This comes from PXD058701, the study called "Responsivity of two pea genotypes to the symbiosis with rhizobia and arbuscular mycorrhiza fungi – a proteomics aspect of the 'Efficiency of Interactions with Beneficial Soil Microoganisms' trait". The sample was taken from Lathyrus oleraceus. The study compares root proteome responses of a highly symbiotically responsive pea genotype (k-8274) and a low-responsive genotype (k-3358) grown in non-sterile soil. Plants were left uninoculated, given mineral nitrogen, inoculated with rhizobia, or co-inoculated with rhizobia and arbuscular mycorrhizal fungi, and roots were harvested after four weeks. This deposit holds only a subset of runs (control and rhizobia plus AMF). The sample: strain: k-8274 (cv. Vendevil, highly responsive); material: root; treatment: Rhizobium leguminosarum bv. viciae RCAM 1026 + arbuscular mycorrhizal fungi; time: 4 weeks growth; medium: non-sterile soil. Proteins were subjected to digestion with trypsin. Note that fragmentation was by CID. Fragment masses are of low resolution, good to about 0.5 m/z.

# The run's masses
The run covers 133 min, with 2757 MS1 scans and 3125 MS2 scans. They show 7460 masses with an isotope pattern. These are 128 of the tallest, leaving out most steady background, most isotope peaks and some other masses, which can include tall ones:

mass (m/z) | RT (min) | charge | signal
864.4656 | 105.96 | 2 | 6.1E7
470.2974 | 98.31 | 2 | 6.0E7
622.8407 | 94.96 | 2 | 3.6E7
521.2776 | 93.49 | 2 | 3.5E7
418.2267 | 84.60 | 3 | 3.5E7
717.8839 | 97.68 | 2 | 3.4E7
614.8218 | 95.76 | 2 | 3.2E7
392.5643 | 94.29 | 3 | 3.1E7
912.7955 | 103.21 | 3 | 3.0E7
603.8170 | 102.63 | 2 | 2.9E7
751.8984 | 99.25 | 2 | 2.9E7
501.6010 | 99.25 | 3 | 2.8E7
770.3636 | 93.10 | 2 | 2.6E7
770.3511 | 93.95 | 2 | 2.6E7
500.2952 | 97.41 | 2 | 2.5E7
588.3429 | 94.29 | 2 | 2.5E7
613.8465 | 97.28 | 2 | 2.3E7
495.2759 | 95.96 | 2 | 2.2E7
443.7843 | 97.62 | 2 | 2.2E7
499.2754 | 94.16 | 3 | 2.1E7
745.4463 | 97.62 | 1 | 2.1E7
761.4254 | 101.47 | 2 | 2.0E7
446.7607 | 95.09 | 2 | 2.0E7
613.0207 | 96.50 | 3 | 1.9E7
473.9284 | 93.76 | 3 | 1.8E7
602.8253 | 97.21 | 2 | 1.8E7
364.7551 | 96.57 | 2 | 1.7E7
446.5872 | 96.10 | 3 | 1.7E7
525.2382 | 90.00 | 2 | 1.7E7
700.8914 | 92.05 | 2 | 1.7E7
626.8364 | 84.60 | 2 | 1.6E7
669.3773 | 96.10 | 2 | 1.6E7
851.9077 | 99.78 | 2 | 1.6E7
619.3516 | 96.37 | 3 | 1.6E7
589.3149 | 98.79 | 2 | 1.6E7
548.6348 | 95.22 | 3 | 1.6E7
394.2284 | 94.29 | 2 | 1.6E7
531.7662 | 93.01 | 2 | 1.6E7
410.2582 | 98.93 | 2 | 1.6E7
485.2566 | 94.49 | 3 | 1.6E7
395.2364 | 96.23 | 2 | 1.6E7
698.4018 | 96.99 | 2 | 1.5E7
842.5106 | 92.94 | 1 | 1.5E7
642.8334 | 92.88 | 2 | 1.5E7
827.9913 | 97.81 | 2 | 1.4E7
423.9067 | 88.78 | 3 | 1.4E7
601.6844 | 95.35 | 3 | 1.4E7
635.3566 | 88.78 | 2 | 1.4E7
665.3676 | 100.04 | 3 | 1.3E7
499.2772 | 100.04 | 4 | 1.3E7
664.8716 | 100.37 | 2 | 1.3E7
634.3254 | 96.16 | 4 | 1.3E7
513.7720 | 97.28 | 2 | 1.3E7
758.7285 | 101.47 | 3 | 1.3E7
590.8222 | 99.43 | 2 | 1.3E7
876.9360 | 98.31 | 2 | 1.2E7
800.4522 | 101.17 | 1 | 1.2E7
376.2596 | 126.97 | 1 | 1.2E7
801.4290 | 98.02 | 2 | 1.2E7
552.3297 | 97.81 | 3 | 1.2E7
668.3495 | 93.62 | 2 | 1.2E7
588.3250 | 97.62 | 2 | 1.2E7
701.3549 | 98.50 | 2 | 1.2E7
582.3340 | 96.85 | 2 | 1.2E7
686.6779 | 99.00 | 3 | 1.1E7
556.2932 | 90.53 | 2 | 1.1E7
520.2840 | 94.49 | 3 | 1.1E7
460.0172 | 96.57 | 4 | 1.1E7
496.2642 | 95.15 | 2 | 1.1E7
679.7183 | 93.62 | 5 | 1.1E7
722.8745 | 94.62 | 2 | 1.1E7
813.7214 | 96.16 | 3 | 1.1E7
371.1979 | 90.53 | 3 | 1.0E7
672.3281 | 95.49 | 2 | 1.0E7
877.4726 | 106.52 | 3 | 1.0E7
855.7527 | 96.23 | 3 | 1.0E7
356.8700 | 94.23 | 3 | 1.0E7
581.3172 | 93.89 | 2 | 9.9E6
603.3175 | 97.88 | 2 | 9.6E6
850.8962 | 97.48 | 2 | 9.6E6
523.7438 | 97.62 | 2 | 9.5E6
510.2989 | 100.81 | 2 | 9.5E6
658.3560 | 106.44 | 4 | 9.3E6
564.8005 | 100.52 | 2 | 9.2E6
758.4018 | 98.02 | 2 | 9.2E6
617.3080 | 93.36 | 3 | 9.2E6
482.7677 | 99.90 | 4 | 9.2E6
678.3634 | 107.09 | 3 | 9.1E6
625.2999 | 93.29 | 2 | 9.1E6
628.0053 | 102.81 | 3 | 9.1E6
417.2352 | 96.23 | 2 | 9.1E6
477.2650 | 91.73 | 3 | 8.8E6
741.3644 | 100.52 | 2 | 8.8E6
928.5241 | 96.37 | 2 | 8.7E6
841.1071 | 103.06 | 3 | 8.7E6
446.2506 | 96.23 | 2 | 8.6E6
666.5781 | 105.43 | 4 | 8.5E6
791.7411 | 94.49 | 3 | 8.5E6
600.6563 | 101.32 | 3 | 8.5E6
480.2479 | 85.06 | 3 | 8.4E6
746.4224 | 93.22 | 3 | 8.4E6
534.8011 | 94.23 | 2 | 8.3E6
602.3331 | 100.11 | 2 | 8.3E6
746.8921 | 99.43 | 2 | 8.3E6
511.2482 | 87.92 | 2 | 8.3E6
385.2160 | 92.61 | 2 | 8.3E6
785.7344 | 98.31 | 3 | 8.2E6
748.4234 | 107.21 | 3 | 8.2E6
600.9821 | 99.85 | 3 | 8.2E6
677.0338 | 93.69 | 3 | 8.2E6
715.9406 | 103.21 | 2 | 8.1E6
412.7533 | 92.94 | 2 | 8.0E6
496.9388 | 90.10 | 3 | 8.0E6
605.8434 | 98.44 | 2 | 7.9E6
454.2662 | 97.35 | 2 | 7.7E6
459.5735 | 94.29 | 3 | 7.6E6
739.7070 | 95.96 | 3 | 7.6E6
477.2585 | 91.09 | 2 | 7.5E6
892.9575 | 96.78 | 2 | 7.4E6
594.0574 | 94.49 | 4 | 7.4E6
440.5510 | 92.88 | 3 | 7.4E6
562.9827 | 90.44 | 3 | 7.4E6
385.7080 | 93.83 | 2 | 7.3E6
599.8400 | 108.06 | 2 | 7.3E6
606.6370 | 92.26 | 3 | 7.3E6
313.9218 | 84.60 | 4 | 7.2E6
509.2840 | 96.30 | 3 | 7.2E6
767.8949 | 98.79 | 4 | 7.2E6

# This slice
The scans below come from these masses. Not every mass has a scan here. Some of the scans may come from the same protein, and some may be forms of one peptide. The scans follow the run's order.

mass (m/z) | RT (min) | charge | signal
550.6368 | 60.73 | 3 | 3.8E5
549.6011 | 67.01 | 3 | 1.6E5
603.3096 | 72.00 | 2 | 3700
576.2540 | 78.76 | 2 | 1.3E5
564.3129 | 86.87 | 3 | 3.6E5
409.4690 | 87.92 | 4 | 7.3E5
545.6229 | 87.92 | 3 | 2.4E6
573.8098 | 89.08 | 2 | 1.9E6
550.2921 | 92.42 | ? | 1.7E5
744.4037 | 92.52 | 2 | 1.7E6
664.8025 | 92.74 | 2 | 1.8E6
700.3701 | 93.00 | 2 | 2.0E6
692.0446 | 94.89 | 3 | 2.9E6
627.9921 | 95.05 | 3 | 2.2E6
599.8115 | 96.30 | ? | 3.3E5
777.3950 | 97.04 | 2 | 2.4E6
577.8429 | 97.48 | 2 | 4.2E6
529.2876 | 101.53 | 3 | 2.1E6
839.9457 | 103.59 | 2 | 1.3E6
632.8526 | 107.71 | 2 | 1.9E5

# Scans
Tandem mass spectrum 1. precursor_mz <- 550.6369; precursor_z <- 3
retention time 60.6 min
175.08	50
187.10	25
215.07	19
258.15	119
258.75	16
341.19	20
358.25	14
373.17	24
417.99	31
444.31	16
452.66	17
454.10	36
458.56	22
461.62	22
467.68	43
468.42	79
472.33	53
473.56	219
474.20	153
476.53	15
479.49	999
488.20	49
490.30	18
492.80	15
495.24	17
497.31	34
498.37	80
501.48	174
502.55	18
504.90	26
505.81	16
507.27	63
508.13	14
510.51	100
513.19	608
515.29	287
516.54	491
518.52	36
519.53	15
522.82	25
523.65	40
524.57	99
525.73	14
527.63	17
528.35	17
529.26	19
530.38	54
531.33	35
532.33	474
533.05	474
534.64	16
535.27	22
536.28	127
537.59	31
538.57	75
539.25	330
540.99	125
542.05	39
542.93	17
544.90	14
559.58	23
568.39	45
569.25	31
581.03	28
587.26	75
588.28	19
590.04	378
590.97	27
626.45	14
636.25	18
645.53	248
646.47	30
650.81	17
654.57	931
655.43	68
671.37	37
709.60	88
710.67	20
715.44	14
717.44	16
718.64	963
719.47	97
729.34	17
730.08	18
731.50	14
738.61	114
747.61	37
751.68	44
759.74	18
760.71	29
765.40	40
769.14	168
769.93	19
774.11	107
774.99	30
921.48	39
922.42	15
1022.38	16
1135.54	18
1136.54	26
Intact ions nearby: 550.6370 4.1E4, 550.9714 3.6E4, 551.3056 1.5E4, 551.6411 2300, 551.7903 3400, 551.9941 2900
Proposed peptide: none found

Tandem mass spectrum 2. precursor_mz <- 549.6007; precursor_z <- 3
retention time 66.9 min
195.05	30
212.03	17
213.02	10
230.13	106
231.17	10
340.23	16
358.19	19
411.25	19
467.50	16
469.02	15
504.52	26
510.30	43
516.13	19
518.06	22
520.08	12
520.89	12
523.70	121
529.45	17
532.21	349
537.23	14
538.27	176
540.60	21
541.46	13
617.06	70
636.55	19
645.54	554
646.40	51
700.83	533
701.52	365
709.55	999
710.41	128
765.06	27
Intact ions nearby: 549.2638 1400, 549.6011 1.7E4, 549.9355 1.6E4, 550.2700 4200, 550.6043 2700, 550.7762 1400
Proposed peptide: TQQGPQADRNQFEK (prob. 99%)
Protein: Aldehyde dehydrogenase 1 (KIW84_070386, A0A9D4VG67)
Ions assigned: b2 230.13, y8^2+ 504.52, y10^2+ 617.06, y11^2+ 645.54, y12^2+ 709.55

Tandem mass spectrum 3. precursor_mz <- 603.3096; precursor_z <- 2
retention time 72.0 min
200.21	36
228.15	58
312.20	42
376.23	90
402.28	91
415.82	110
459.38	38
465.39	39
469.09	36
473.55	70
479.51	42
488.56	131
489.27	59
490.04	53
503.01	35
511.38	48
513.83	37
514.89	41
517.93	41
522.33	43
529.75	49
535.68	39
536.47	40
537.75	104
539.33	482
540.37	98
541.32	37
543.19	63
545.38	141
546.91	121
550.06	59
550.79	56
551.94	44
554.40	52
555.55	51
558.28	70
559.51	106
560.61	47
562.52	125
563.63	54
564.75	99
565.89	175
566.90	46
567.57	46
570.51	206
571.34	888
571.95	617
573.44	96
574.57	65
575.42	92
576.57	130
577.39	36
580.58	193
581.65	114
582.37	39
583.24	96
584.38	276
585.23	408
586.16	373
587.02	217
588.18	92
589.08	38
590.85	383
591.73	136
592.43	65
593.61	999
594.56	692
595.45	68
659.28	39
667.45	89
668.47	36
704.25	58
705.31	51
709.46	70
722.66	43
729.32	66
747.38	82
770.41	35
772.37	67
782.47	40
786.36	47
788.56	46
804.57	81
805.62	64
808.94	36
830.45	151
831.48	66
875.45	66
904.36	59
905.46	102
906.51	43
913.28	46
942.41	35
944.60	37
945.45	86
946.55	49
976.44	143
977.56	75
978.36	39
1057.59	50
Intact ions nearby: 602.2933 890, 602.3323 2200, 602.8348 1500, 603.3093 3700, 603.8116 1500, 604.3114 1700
Proposed peptide: IM[+15.9949]DYKHNIR (prob. 90%)
Protein: Pre-tRNA nuclear export protein (KIW84_010203, A0A9D5BB72)
Ions assigned: b3 376.23, y3 402.28, y6^2+ 415.82, y4 539.33, y4 isotope 540.37, y8^2+ 546.91, y5 or b5 667.45, b6-18 786.36, b6 804.57, y6 830.45, y6 isotope 831.48, y7 945.45, y7 isotope 946.55

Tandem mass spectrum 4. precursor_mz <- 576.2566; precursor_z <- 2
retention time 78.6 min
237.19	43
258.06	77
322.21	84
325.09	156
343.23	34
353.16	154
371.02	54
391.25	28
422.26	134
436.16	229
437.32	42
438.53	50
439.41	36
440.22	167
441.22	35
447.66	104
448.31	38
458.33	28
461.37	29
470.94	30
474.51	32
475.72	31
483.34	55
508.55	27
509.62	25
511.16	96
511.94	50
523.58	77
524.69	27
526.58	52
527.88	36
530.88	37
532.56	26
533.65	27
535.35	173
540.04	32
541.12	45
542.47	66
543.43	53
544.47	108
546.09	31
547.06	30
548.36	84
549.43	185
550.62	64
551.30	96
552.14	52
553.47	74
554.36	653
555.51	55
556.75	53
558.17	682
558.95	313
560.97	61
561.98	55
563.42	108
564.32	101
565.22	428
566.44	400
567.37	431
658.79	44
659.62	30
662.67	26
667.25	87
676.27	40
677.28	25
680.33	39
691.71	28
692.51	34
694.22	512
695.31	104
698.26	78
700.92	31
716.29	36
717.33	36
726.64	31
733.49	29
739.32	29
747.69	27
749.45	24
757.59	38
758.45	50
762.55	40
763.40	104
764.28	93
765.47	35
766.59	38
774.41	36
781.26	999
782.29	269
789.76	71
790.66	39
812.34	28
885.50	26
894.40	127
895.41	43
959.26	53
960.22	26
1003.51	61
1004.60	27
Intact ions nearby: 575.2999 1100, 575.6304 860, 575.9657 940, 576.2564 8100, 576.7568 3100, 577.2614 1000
Proposed peptide: EGALSEENM[+15.9949]R (prob. 99%)
Protein: Pre-tRNA nuclear export protein (KIW84_010203, A0A9D5BB72)
Ions assigned: b3 258.06, y2 322.21, a4 343.23, b4-18 353.16, y3 436.16, y3 isotope 437.32, b5-18 440.22, b5-18 isotope 441.22, y7^2+ 447.66, y4 565.22, prec-18^2+ 567.37, y5-18 676.27, y5 694.22, y5 isotope 695.31, b7-18 698.26, b7 716.29, y6 781.26, y6 isotope 782.29, b8-18 812.34, y7 894.40, y7 isotope 895.41

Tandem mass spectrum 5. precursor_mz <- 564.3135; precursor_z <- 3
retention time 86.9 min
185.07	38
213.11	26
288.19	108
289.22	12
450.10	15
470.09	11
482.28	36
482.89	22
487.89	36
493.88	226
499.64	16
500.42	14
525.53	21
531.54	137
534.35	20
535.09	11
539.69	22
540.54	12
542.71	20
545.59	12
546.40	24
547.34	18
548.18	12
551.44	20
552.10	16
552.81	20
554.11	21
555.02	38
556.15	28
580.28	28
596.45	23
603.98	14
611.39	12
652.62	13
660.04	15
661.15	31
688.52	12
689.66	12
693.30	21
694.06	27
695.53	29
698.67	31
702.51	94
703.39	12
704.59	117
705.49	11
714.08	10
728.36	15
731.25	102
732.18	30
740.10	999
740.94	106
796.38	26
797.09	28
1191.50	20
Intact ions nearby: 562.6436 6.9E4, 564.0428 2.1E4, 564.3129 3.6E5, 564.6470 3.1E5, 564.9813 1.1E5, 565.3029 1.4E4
Proposed peptide: VIASNKDRNIYELR (prob. 99%)
Protein: 60S ribosomal protein L22B (KIW84_030554, A0A9D4XTF6)
Ions assigned: a2 185.07, b2 213.11, y2 288.19, y7^2+ 482.28, y12^3+ 493.88, y13^3+ or y8-17^2+ 531.54, y8^2+ 539.69, y4 580.28, b6-17 596.45, y10^2+ 661.15, y11-18^2+ 695.53, b12^2+ 702.51, y11^2+ 704.59, y12-18^2+ or y12-17^2+ 731.25, y12^2+ 740.10, y13^2+ 796.38

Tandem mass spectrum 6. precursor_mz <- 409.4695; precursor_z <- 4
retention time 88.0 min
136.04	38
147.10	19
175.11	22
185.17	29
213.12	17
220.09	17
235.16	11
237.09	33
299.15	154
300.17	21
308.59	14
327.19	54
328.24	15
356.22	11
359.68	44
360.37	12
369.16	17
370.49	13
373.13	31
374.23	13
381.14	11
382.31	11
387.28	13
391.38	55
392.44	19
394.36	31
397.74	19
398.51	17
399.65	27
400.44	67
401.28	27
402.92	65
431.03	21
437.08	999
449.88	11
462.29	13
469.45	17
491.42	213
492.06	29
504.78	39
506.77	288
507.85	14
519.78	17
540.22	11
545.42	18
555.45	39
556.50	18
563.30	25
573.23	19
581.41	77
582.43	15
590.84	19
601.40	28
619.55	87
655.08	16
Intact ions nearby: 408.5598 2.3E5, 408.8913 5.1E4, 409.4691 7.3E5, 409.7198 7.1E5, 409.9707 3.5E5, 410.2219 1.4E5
Proposed peptide: YYAGAADKIHGEVLK (prob. 99%)
Protein: Aldehyde dehydrogenase 1 (KIW84_070386, A0A9D4VG67)
Ions assigned: a2 299.15, b2 327.19, y13^3+ or b4-18 437.08, y14^3+ 491.42, y10^2+ 555.45, y12^2+ 619.55

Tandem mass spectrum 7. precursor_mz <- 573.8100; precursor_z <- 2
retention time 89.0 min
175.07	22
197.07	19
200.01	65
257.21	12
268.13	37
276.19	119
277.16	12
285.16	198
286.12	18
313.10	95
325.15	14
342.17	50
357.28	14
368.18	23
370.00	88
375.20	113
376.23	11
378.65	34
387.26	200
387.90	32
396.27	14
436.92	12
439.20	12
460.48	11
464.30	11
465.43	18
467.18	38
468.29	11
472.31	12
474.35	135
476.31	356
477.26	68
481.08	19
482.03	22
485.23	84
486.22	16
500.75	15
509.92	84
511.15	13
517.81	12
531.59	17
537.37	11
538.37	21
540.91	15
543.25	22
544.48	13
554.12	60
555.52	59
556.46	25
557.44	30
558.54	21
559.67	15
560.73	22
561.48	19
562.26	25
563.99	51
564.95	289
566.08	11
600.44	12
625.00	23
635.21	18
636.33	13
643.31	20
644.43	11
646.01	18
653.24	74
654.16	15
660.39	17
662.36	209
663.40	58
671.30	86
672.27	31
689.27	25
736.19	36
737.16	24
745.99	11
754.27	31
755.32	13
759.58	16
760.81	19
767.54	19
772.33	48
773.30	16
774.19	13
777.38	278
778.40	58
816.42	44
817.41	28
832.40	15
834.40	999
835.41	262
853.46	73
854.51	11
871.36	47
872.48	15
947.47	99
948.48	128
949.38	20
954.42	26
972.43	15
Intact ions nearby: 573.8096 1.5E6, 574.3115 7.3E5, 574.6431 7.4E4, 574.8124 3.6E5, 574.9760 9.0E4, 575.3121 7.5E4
Proposed peptide: AGALGDSVTVTR (prob. 99%)
Protein: 60S ribosomal protein L22B (KIW84_030554, A0A9D4XTF6)
Ions assigned: y1 175.07, b3 200.01, y2 276.19, a4 285.16, b4 313.10, a5 342.17, b5 370.00, y3 375.20, y3 isotope 376.23, b6-18 467.18, b6-18 isotope 468.29, y9^2+ 474.35, y4 476.31, y4 isotope 477.26, b6 485.23, b6 isotope 486.22, y10^2+ 509.92, y11^2+ 538.37, prec-18^2+ 564.95, a8 643.31, b8-18 653.24, b8-18 isotope 654.16, y6 662.36, y6 isotope 663.40, b8 671.30, b8 isotope 672.27, b9-18 754.27, b9-18 isotope 755.32, b9 772.33, b9 isotope 773.30, y7 777.38, y7 isotope 778.40, y8-18 816.42, y8 834.40, y8 isotope 835.41, b10-18 853.46, b10-18 isotope 854.51, b10 871.36, b10 isotope 872.48, y9 947.47, b11-18 954.42

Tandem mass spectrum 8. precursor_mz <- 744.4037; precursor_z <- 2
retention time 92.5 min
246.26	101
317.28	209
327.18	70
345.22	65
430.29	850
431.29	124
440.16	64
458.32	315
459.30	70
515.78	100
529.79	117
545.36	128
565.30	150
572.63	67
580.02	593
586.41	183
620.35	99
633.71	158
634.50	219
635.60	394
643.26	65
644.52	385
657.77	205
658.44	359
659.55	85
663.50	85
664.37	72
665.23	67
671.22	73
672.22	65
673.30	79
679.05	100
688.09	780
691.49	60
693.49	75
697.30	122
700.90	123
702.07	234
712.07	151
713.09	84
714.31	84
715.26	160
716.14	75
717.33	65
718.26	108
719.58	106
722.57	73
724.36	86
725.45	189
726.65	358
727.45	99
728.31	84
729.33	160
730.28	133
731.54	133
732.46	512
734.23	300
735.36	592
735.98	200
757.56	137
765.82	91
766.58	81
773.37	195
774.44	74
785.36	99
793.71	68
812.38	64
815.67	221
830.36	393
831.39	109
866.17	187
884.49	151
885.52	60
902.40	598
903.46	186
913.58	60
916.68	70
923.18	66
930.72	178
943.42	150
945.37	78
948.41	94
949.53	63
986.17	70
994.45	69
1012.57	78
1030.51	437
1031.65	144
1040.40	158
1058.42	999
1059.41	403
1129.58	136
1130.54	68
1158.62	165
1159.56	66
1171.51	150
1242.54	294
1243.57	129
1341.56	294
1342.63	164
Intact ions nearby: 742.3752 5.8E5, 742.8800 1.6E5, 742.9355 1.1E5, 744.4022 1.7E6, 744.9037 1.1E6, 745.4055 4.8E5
Proposed peptide: ISEGAKEDIDIAVK (prob. 99%)
Protein: Aldehyde dehydrogenase 1 (KIW84_070386, A0A9D4VG67)
Ions assigned: y2 246.26, y3 317.28, y4 430.29, y4 isotope 431.29, b5-18 440.16, b5 458.32, b5 isotope 459.30, y9^2+ 515.78, y5 545.36, y11^2+ 580.02, b11^2+ or b6 586.41, y12^2+ 644.52, y6 658.44, y6 isotope 659.55, y13^2+ 688.09, b7-18 697.30, b7 715.26, b7 isotope 716.14, prec-18^2+ 735.36, y7 773.37, y7 isotope 774.44, b8-18 812.38, b8 830.36, b8 isotope 831.39, y8 902.40, y8 isotope 903.46, b9 943.42, y9-18 1012.57, y9 1030.51, y9 isotope 1031.65, b10-18 1040.40, b10 1058.42, b10 isotope 1059.41, y11 1158.62, y11 isotope 1159.56, b11 1171.51, b12 1242.54, b12 isotope 1243.57, b13 1341.56, b13 isotope 1342.63

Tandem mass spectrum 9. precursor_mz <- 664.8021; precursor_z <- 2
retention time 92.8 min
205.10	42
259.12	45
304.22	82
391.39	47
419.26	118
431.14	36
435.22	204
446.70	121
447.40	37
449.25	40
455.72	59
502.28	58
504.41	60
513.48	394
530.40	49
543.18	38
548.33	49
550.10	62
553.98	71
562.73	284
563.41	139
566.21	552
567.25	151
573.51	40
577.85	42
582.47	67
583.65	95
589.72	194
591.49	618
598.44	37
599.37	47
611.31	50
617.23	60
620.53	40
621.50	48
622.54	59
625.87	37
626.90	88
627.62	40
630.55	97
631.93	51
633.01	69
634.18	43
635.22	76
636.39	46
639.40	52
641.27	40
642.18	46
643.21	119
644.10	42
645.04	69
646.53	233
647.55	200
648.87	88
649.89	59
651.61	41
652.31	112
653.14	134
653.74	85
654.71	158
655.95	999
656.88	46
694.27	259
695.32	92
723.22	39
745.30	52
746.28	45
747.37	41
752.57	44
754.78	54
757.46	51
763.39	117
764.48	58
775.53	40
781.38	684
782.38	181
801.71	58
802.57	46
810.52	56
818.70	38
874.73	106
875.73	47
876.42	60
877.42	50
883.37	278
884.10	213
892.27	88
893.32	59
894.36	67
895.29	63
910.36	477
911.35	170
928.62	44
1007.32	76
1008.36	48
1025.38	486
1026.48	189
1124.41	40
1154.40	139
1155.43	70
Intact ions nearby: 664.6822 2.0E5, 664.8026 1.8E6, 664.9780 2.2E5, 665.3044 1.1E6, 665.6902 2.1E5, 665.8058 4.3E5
Proposed peptide: FGVDESKMMER (prob. 99%)
Protein: Pre-tRNA nuclear export protein (KIW84_010203, A0A9D5BB72)
Ions assigned: b2 205.10, y2 or b3 304.22, b4 419.26, y3 435.22, y7-18^2+ 446.70, y8^2+ or b9^2+ 513.48, y9^2+ 562.73, y4 566.21, y4 isotope 567.25, y10^2+ 591.49, b6-18 617.23, b6 635.22, prec-18^2+ 655.95, y5 694.27, y5 isotope 695.32, b7-18 745.30, b7 763.39, b7 isotope 764.48, y6 781.38, y6 isotope 782.38, b8-18 876.42, y7-18 892.27, b8 894.36, y7 910.36, y7 isotope 911.35, y8 1025.38, y8 isotope 1026.48, y9 1124.41, b10 1154.40, b10 isotope 1155.43

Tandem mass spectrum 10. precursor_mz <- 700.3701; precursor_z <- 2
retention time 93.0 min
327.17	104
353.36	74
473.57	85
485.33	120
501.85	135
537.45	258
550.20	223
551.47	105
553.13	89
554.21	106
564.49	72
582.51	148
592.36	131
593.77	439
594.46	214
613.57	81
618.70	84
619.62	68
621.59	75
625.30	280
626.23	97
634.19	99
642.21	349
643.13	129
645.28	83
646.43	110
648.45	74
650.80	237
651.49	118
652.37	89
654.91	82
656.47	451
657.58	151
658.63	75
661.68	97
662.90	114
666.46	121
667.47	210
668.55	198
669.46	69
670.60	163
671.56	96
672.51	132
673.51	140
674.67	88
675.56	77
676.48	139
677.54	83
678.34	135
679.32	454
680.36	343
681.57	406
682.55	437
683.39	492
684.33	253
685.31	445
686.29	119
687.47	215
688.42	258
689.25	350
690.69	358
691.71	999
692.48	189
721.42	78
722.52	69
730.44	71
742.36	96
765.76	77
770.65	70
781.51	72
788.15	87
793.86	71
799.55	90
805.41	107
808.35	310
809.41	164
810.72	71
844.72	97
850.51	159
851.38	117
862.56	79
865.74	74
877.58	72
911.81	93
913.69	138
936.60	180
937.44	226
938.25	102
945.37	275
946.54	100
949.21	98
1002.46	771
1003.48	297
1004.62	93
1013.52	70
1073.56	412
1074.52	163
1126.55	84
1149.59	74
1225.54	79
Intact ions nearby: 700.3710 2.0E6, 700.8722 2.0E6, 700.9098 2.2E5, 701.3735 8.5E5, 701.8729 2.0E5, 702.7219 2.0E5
Proposed peptide: VNLAGHEEYIVR (prob. 99%)
Protein: Ketol-acid reductoisomerase, chloroplastic (PGAAIR, O82043)
Ions assigned: b3 327.17, y8^2+ 501.85, y9^2+ 537.45, y4 550.20, b6 592.36, y10^2+ 593.77, y11^2+ 650.80, y5 679.32, prec-18^2+ 691.71, b7 721.42, y6 808.35, y6 isotope 809.41, y7 945.37, y7 isotope 946.54, y8 1002.46, y8 isotope 1003.48, b9 1013.52, y9 1073.56, y9 isotope 1074.52, b10 1126.55, b11 1225.54

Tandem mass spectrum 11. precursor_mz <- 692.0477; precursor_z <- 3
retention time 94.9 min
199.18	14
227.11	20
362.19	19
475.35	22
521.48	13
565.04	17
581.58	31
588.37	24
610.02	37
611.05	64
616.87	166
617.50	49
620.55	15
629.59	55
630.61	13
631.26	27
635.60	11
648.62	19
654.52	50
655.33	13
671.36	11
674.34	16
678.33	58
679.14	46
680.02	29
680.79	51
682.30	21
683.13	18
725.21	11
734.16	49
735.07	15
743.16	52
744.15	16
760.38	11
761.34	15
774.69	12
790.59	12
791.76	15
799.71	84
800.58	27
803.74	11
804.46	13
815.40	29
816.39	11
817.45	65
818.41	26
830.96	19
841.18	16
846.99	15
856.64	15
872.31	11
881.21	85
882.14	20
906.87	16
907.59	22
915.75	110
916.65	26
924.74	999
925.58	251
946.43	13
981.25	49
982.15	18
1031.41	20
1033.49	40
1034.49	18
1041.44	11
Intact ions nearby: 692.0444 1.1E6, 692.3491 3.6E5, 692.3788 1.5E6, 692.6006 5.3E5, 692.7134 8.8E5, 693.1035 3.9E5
Proposed peptide: IISYIEHGKSEGATLLTGGK (prob. 99%)
Protein: Aldehyde dehydrogenase 1 (KIW84_070386, A0A9D4VG67)
Ions assigned: y5 475.35, y12^2+ 581.58, y6 588.37, y13^2+ 610.02, y18^3+ 616.87, b11^2+ 629.59, y19^3+ 654.52, y14^2+ 678.33, y15^2+ 743.16, y16^2+ 799.71, y9 817.45, y9 isotope 818.41, y17^2+ 881.21, b17^2+ 907.59, y18-18^2+ 915.75, y18^2+ 924.74, y19^2+ 981.25, y11 1033.49, y11 isotope 1034.49

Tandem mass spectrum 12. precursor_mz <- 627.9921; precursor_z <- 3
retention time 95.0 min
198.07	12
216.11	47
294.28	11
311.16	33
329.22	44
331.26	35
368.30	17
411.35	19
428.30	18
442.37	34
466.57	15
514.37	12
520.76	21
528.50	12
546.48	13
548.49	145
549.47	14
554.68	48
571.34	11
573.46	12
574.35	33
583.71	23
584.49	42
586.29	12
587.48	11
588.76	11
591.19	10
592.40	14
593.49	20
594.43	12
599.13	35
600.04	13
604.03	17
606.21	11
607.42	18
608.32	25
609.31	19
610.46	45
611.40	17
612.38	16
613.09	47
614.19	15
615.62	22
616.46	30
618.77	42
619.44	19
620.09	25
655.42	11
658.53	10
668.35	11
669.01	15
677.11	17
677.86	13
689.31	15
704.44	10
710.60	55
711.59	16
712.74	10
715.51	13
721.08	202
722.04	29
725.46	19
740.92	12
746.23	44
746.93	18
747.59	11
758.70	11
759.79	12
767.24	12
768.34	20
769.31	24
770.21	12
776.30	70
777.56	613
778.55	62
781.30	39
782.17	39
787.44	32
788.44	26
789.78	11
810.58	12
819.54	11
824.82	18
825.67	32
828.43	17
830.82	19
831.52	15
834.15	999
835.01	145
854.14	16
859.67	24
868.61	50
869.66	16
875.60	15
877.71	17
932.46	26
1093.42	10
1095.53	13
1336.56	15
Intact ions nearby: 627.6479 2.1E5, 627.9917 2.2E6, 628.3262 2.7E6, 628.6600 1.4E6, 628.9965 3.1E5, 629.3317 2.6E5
Proposed peptide: SKILSEEYGWDKDLAK (prob. 99%)
Protein: Pre-tRNA nuclear export protein (KIW84_010203, A0A9D5BB72)
Ions assigned: b2 216.11, b3 329.22, y3 331.26, b4 442.37, y9^2+ 548.49, y5 574.35, y10^2+ 613.09, y12^2+ 721.08, b13^2+ 776.30, y13^2+ 777.56, b7 787.44, y14^2+ 834.15, b15^2+ 868.61

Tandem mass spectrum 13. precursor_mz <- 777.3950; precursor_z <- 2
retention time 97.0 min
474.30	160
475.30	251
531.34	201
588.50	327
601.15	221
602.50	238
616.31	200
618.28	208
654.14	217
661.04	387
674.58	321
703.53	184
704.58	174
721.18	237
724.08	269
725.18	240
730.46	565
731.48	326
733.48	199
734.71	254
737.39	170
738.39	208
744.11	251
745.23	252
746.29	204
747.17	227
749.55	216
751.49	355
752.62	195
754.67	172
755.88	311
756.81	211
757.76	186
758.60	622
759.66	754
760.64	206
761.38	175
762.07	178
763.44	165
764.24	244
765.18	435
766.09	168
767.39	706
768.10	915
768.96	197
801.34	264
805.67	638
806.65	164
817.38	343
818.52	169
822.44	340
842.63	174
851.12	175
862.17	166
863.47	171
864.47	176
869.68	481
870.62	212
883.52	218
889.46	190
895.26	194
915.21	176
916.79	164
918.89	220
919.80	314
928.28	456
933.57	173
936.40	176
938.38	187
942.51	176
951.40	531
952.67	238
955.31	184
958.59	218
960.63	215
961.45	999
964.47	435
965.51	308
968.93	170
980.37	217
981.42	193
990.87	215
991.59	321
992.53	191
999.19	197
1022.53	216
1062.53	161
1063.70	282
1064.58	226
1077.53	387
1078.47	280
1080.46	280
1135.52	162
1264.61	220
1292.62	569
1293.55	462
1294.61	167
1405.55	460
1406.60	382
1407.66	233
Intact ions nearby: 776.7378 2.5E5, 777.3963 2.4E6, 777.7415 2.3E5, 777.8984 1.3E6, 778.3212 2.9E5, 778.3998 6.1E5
Proposed peptide: no reliable match

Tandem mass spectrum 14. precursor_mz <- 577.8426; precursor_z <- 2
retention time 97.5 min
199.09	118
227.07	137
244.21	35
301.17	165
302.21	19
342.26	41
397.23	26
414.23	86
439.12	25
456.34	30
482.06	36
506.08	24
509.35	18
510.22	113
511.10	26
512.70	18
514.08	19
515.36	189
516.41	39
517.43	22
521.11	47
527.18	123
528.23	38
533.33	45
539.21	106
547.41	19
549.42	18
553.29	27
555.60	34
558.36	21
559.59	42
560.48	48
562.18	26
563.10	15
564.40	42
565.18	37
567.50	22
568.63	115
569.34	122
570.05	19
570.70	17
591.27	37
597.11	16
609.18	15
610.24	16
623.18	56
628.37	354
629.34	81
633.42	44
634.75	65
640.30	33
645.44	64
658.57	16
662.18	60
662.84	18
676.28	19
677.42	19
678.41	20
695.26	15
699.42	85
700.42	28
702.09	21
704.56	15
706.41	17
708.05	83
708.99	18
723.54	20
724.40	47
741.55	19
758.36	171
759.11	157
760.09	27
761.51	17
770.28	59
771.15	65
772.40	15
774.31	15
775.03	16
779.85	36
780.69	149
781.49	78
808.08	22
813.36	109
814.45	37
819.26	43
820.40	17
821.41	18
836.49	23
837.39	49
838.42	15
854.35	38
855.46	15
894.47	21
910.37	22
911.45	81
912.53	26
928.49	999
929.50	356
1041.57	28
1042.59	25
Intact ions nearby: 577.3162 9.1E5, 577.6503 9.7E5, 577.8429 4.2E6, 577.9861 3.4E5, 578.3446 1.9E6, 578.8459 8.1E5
Proposed peptide: LIDQATGVIPK (prob. 80%)
Protein: BHLH domain-containing protein (KIW84_061466, A0A9D5A4H3), if the peptide is right
Ions assigned: a2 199.09, b2 227.07, y2 244.21, b3 342.26, y4 456.34, prec-18^2+ 568.63, b7 699.42, b7 isotope 700.42, y8 813.36, y8 isotope 814.45, b9-17 894.47, y9-18 910.37, b9 911.45, b9 isotope 912.53, y9 928.49, y9 isotope 929.50, y10 1041.57

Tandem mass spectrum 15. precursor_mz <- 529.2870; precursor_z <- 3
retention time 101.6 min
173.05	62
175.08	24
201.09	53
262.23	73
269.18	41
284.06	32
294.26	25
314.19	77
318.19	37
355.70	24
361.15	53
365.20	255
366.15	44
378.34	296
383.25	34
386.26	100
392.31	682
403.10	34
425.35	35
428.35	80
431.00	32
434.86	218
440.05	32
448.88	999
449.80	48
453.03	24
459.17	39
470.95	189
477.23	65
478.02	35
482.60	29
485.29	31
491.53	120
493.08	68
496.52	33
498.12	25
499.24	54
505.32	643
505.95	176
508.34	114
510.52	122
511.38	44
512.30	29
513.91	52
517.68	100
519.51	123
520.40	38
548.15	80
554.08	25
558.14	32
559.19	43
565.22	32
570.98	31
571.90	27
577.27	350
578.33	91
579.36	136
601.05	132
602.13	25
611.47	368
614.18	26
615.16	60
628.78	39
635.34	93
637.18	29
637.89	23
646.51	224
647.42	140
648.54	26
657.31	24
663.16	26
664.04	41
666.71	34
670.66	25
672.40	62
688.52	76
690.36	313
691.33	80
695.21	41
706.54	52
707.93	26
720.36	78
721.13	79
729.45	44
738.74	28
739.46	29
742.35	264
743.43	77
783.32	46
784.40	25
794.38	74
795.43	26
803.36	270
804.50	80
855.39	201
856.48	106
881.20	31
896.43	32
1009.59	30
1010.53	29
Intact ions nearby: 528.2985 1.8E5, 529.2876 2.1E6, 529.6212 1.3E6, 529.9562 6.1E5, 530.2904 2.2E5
Proposed peptide: GGRDLFHLLPDAFK (prob. 98%)
Protein: Ketol-acid reductoisomerase, chloroplastic (PGAAIR, O82043)
Ions assigned: y2 294.26, y3 365.20, y3 isotope 366.15, b4 386.26, b7^2+ 392.31, b8^2+ 448.88, y8^2+ 470.95, y12^3+ 491.53, b5 499.24, b9^2+ 505.32, y13^3+ 510.52, y5 577.27, y5 isotope 578.33, y10^2+ 601.05, b11^2+ 611.47, y6-18 672.40, y6 690.36, y6 isotope 691.33, b13^2+ 720.36, b7 783.32, b7 isotope 784.40, y7 803.36, y7 isotope 804.50, b8 896.43, b9 1009.59

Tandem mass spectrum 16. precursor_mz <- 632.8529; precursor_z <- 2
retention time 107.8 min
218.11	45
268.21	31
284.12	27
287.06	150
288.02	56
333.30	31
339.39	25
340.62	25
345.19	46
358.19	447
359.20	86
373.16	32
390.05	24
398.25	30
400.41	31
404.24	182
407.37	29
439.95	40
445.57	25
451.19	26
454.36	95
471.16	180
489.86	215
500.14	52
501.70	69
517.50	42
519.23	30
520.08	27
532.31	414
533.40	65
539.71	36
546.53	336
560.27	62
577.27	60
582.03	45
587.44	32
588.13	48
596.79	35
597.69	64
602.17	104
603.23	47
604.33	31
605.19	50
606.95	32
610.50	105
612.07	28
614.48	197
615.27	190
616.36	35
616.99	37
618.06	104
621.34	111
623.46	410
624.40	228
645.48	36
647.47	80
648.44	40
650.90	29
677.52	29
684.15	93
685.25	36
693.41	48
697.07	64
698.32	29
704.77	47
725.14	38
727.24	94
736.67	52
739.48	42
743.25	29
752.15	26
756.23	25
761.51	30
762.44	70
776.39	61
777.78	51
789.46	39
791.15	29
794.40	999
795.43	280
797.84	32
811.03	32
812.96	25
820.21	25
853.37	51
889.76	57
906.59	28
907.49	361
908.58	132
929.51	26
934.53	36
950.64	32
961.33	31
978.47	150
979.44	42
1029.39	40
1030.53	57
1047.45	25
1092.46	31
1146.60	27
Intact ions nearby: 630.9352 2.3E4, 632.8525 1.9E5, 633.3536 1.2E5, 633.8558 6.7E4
Proposed peptide: [+42.0106]-MLAIFDKSVAK (prob. 99%)
Protein: DUF3700 domain-containing protein (KIW84_065526, A0A9D5AAI0)
Ions assigned: y2 218.11, b2 287.06, b3 358.19, b3 isotope 359.20, y4 404.24, y8^2+ 454.36, b4 471.16, y9^2+ 489.86, y5 532.31, y5 isotope 533.40, y10^2+ 546.53, prec-18^2+ 623.46, y6 647.47, y6 isotope 648.44, y7-18 776.39, y7 794.40, y7 isotope 795.43, y8 907.49, y8 isotope 908.58, y9 978.47, y9 isotope 979.44, b9-17 1030.53, b9 1047.45

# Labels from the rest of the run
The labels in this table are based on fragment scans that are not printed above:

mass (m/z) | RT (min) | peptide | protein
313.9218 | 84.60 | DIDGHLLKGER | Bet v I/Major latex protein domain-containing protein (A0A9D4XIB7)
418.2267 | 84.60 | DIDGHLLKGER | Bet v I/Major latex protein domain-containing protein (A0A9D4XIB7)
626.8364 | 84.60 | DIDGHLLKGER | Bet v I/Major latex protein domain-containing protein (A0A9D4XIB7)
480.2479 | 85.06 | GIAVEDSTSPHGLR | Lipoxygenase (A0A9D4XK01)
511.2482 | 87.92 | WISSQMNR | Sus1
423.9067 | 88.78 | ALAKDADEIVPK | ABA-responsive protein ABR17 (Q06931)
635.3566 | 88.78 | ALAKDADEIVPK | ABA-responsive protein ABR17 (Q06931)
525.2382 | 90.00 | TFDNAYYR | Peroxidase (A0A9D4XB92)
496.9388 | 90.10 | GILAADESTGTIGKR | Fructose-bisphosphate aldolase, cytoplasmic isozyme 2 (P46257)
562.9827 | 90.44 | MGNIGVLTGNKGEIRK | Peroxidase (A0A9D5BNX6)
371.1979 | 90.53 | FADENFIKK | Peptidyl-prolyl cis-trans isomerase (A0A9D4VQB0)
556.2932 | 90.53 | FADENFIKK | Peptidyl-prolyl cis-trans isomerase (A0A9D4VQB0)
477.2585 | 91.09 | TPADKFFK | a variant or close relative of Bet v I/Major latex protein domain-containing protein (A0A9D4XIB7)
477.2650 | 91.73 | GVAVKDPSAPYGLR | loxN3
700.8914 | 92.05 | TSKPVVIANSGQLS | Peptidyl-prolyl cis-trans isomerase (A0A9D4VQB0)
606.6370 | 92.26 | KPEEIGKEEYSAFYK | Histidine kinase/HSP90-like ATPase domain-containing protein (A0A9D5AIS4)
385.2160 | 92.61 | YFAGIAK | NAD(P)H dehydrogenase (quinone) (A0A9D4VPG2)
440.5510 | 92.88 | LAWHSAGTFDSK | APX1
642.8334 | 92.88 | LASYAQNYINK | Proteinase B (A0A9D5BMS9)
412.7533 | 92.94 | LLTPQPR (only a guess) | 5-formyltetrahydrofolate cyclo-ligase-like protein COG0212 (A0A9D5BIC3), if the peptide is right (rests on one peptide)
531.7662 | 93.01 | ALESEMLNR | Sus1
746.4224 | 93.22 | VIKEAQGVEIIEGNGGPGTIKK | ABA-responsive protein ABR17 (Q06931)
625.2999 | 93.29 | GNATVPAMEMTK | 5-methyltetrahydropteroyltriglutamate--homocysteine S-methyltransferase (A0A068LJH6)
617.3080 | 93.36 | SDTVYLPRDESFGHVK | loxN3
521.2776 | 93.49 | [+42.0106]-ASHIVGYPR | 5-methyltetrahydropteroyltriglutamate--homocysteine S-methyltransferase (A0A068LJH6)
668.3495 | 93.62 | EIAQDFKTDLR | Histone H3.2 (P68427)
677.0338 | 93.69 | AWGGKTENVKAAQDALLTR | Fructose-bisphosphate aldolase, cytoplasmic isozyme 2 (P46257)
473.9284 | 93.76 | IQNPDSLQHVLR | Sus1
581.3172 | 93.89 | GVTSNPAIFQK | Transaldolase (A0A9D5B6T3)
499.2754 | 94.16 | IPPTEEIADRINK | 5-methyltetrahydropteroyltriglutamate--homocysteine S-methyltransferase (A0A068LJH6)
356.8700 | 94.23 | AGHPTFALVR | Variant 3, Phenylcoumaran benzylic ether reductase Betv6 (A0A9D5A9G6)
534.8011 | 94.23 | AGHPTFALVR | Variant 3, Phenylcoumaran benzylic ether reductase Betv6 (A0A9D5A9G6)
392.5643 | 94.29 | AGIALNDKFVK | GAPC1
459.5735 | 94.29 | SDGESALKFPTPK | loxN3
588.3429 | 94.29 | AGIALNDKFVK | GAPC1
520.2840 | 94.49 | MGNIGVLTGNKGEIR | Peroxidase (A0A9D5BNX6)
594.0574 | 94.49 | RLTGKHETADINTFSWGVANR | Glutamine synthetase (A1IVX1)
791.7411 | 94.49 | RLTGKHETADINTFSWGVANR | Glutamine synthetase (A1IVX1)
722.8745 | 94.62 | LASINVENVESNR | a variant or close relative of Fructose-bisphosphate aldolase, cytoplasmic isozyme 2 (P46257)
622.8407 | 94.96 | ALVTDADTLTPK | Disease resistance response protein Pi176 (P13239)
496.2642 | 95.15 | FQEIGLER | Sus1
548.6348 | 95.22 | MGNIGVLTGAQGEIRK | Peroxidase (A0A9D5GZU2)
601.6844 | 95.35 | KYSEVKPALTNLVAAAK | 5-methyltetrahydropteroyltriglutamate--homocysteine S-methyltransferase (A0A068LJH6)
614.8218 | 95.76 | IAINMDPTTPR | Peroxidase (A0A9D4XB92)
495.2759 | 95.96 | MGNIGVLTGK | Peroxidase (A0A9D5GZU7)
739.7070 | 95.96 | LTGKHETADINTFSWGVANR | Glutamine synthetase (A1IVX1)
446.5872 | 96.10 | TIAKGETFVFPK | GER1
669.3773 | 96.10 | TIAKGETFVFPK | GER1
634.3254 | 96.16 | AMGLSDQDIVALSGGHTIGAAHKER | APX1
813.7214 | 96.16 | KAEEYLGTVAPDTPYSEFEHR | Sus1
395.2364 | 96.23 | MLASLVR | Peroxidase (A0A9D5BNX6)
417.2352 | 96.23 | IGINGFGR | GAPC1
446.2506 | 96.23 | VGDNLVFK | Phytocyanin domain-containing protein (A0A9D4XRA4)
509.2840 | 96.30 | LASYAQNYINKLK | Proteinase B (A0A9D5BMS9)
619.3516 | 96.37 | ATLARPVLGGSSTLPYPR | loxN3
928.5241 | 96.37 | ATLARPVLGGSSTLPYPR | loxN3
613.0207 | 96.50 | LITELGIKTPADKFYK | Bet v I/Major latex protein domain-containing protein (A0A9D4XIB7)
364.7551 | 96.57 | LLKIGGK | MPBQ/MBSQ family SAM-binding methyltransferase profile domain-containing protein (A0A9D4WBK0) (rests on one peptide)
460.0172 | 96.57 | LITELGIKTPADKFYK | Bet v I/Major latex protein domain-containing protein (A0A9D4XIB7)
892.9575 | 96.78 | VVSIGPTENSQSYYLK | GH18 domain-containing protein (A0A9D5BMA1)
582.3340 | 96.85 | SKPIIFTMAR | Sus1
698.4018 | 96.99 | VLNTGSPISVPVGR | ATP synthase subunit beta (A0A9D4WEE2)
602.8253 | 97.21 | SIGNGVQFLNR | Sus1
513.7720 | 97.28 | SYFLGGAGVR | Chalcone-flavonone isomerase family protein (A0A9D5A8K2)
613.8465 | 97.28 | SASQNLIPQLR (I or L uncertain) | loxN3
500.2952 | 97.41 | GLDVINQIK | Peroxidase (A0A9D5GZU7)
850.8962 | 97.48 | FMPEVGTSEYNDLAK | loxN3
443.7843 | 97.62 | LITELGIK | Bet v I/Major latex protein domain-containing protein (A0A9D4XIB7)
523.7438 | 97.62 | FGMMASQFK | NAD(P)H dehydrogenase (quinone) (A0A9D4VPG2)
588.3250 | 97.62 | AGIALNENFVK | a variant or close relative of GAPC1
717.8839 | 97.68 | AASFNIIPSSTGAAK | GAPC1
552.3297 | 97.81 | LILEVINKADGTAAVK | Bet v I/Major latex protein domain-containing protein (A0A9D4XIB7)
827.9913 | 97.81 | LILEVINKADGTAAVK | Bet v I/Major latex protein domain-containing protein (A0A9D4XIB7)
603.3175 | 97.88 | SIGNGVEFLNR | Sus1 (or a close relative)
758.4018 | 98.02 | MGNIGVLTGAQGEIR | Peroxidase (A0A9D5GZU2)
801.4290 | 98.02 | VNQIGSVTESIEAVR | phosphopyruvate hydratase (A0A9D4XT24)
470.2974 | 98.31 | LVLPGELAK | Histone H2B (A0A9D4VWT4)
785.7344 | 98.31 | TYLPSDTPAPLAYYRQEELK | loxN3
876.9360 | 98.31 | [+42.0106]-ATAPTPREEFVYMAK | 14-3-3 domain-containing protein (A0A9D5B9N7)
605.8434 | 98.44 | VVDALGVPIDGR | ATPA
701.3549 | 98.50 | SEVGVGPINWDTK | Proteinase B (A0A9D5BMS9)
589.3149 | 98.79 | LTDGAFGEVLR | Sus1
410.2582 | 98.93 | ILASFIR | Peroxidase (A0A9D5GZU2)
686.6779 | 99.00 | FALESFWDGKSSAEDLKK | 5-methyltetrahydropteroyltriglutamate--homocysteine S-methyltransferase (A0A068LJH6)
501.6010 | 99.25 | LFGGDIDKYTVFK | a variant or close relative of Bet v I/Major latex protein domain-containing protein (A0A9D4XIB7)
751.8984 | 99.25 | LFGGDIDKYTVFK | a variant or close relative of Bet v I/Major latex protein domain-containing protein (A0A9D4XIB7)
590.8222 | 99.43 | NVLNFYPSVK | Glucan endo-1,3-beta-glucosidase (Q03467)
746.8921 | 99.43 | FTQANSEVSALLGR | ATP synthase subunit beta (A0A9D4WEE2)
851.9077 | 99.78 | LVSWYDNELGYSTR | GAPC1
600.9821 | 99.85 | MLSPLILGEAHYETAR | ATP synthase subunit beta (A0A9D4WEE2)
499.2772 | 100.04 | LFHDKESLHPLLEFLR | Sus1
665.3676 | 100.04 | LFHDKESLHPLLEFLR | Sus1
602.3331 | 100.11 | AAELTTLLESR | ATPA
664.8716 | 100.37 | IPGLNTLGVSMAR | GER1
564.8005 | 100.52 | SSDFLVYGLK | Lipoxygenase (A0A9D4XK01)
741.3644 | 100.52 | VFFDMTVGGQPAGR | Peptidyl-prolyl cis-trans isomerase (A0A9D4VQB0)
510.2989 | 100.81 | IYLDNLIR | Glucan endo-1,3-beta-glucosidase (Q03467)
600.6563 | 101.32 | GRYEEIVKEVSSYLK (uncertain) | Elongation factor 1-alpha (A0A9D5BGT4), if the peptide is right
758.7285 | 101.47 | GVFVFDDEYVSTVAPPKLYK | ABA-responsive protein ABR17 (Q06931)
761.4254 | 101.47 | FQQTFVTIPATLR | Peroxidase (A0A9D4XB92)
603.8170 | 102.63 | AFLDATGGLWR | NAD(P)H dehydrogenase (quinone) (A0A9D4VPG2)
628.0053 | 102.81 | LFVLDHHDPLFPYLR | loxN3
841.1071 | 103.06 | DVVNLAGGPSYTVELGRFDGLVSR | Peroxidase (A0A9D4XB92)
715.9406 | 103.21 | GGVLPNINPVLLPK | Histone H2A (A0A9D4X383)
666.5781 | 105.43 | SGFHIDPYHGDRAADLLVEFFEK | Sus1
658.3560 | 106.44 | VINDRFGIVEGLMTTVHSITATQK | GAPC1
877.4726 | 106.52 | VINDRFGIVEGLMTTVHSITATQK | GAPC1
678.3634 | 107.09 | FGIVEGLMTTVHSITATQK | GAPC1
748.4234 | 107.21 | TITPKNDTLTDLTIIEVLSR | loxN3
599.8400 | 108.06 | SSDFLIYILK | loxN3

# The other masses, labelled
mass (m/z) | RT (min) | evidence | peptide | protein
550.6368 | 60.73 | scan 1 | not assigned | -
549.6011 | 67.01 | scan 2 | TQQGPQADRNQFEK | Aldehyde dehydrogenase 1 (A0A9D4VG67)
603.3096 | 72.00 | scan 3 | IM[+15.9949]DYKHNIR | Pre-tRNA nuclear export protein (A0A9D5BB72)
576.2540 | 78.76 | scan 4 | EGALSEENM[+15.9949]R | Pre-tRNA nuclear export protein (A0A9D5BB72)
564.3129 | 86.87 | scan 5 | VIASNKDRNIYELR | 60S ribosomal protein L22B (A0A9D4XTF6)
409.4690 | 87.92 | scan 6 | YYAGAADKIHGEVLK | Aldehyde dehydrogenase 1 (A0A9D4VG67)
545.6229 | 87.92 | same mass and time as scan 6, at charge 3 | YYAGAADKIHGEVLK | Aldehyde dehydrogenase 1 (A0A9D4VG67)
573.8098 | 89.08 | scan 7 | AGALGDSVTVTR | 60S ribosomal protein L22B (A0A9D4XTF6)
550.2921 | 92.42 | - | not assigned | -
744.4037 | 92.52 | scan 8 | ISEGAKEDIDIAVK | Aldehyde dehydrogenase 1 (A0A9D4VG67)
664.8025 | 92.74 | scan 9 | FGVDESKMMER | Pre-tRNA nuclear export protein (A0A9D5BB72)
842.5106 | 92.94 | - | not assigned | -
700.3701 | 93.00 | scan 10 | VNLAGHEEYIVR | PGAAIR
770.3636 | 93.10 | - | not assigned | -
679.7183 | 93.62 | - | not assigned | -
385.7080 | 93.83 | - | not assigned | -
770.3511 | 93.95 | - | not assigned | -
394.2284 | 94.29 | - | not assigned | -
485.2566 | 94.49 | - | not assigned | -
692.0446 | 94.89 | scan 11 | IISYIEHGKSEGATLLTGGK | Aldehyde dehydrogenase 1 (A0A9D4VG67)
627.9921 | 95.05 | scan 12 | SKILSEEYGWDKDLAK | Pre-tRNA nuclear export protein (A0A9D5BB72)
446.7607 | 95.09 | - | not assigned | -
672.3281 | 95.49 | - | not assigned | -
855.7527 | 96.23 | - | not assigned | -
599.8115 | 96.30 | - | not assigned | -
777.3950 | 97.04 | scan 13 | not assigned | -
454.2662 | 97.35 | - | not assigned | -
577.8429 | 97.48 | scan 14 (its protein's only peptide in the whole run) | LIDQATGVIPK (uncertain) | BHLH domain-containing protein (A0A9D5A4H3), if the peptide is right (rests on one peptide)
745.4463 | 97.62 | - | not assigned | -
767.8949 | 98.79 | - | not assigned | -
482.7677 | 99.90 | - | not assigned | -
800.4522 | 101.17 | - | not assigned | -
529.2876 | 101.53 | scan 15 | GGRDLFHLLPDAFK | PGAAIR
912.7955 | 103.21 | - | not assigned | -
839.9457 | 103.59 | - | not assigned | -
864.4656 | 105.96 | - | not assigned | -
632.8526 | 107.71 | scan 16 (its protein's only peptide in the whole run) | [+42.0106]-MLAIFDKSVAK | DUF3700 domain-containing protein (A0A9D5AAI0) (rests on one peptide)
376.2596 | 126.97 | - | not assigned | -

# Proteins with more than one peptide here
- Scans 2, 6, 8 and 11: 4 peptides of Aldehyde dehydrogenase 1 (KIW84_070386, A0A9D4VG67). These scans cover residues 52-65, 131-145 and 339-372 of its 501 residues.
- Scans 3, 4, 9 and 12: 4 peptides of Pre-tRNA nuclear export protein (KIW84_010203, A0A9D5BB72). These scans cover residues 71-79, 292-302, 676-691 and 733-742 of its 902 residues.
- Scans 5 and 7: 2 peptides of 60S ribosomal protein L22B (KIW84_030554, A0A9D4XTF6). These scans cover residues 50-61 and 98-111 of its 124 residues.
- Scans 10 and 15: 2 peptides of Ketol-acid reductoisomerase, chloroplastic (PGAAIR, O82043). These scans cover residues 82-107 of its 581 residues.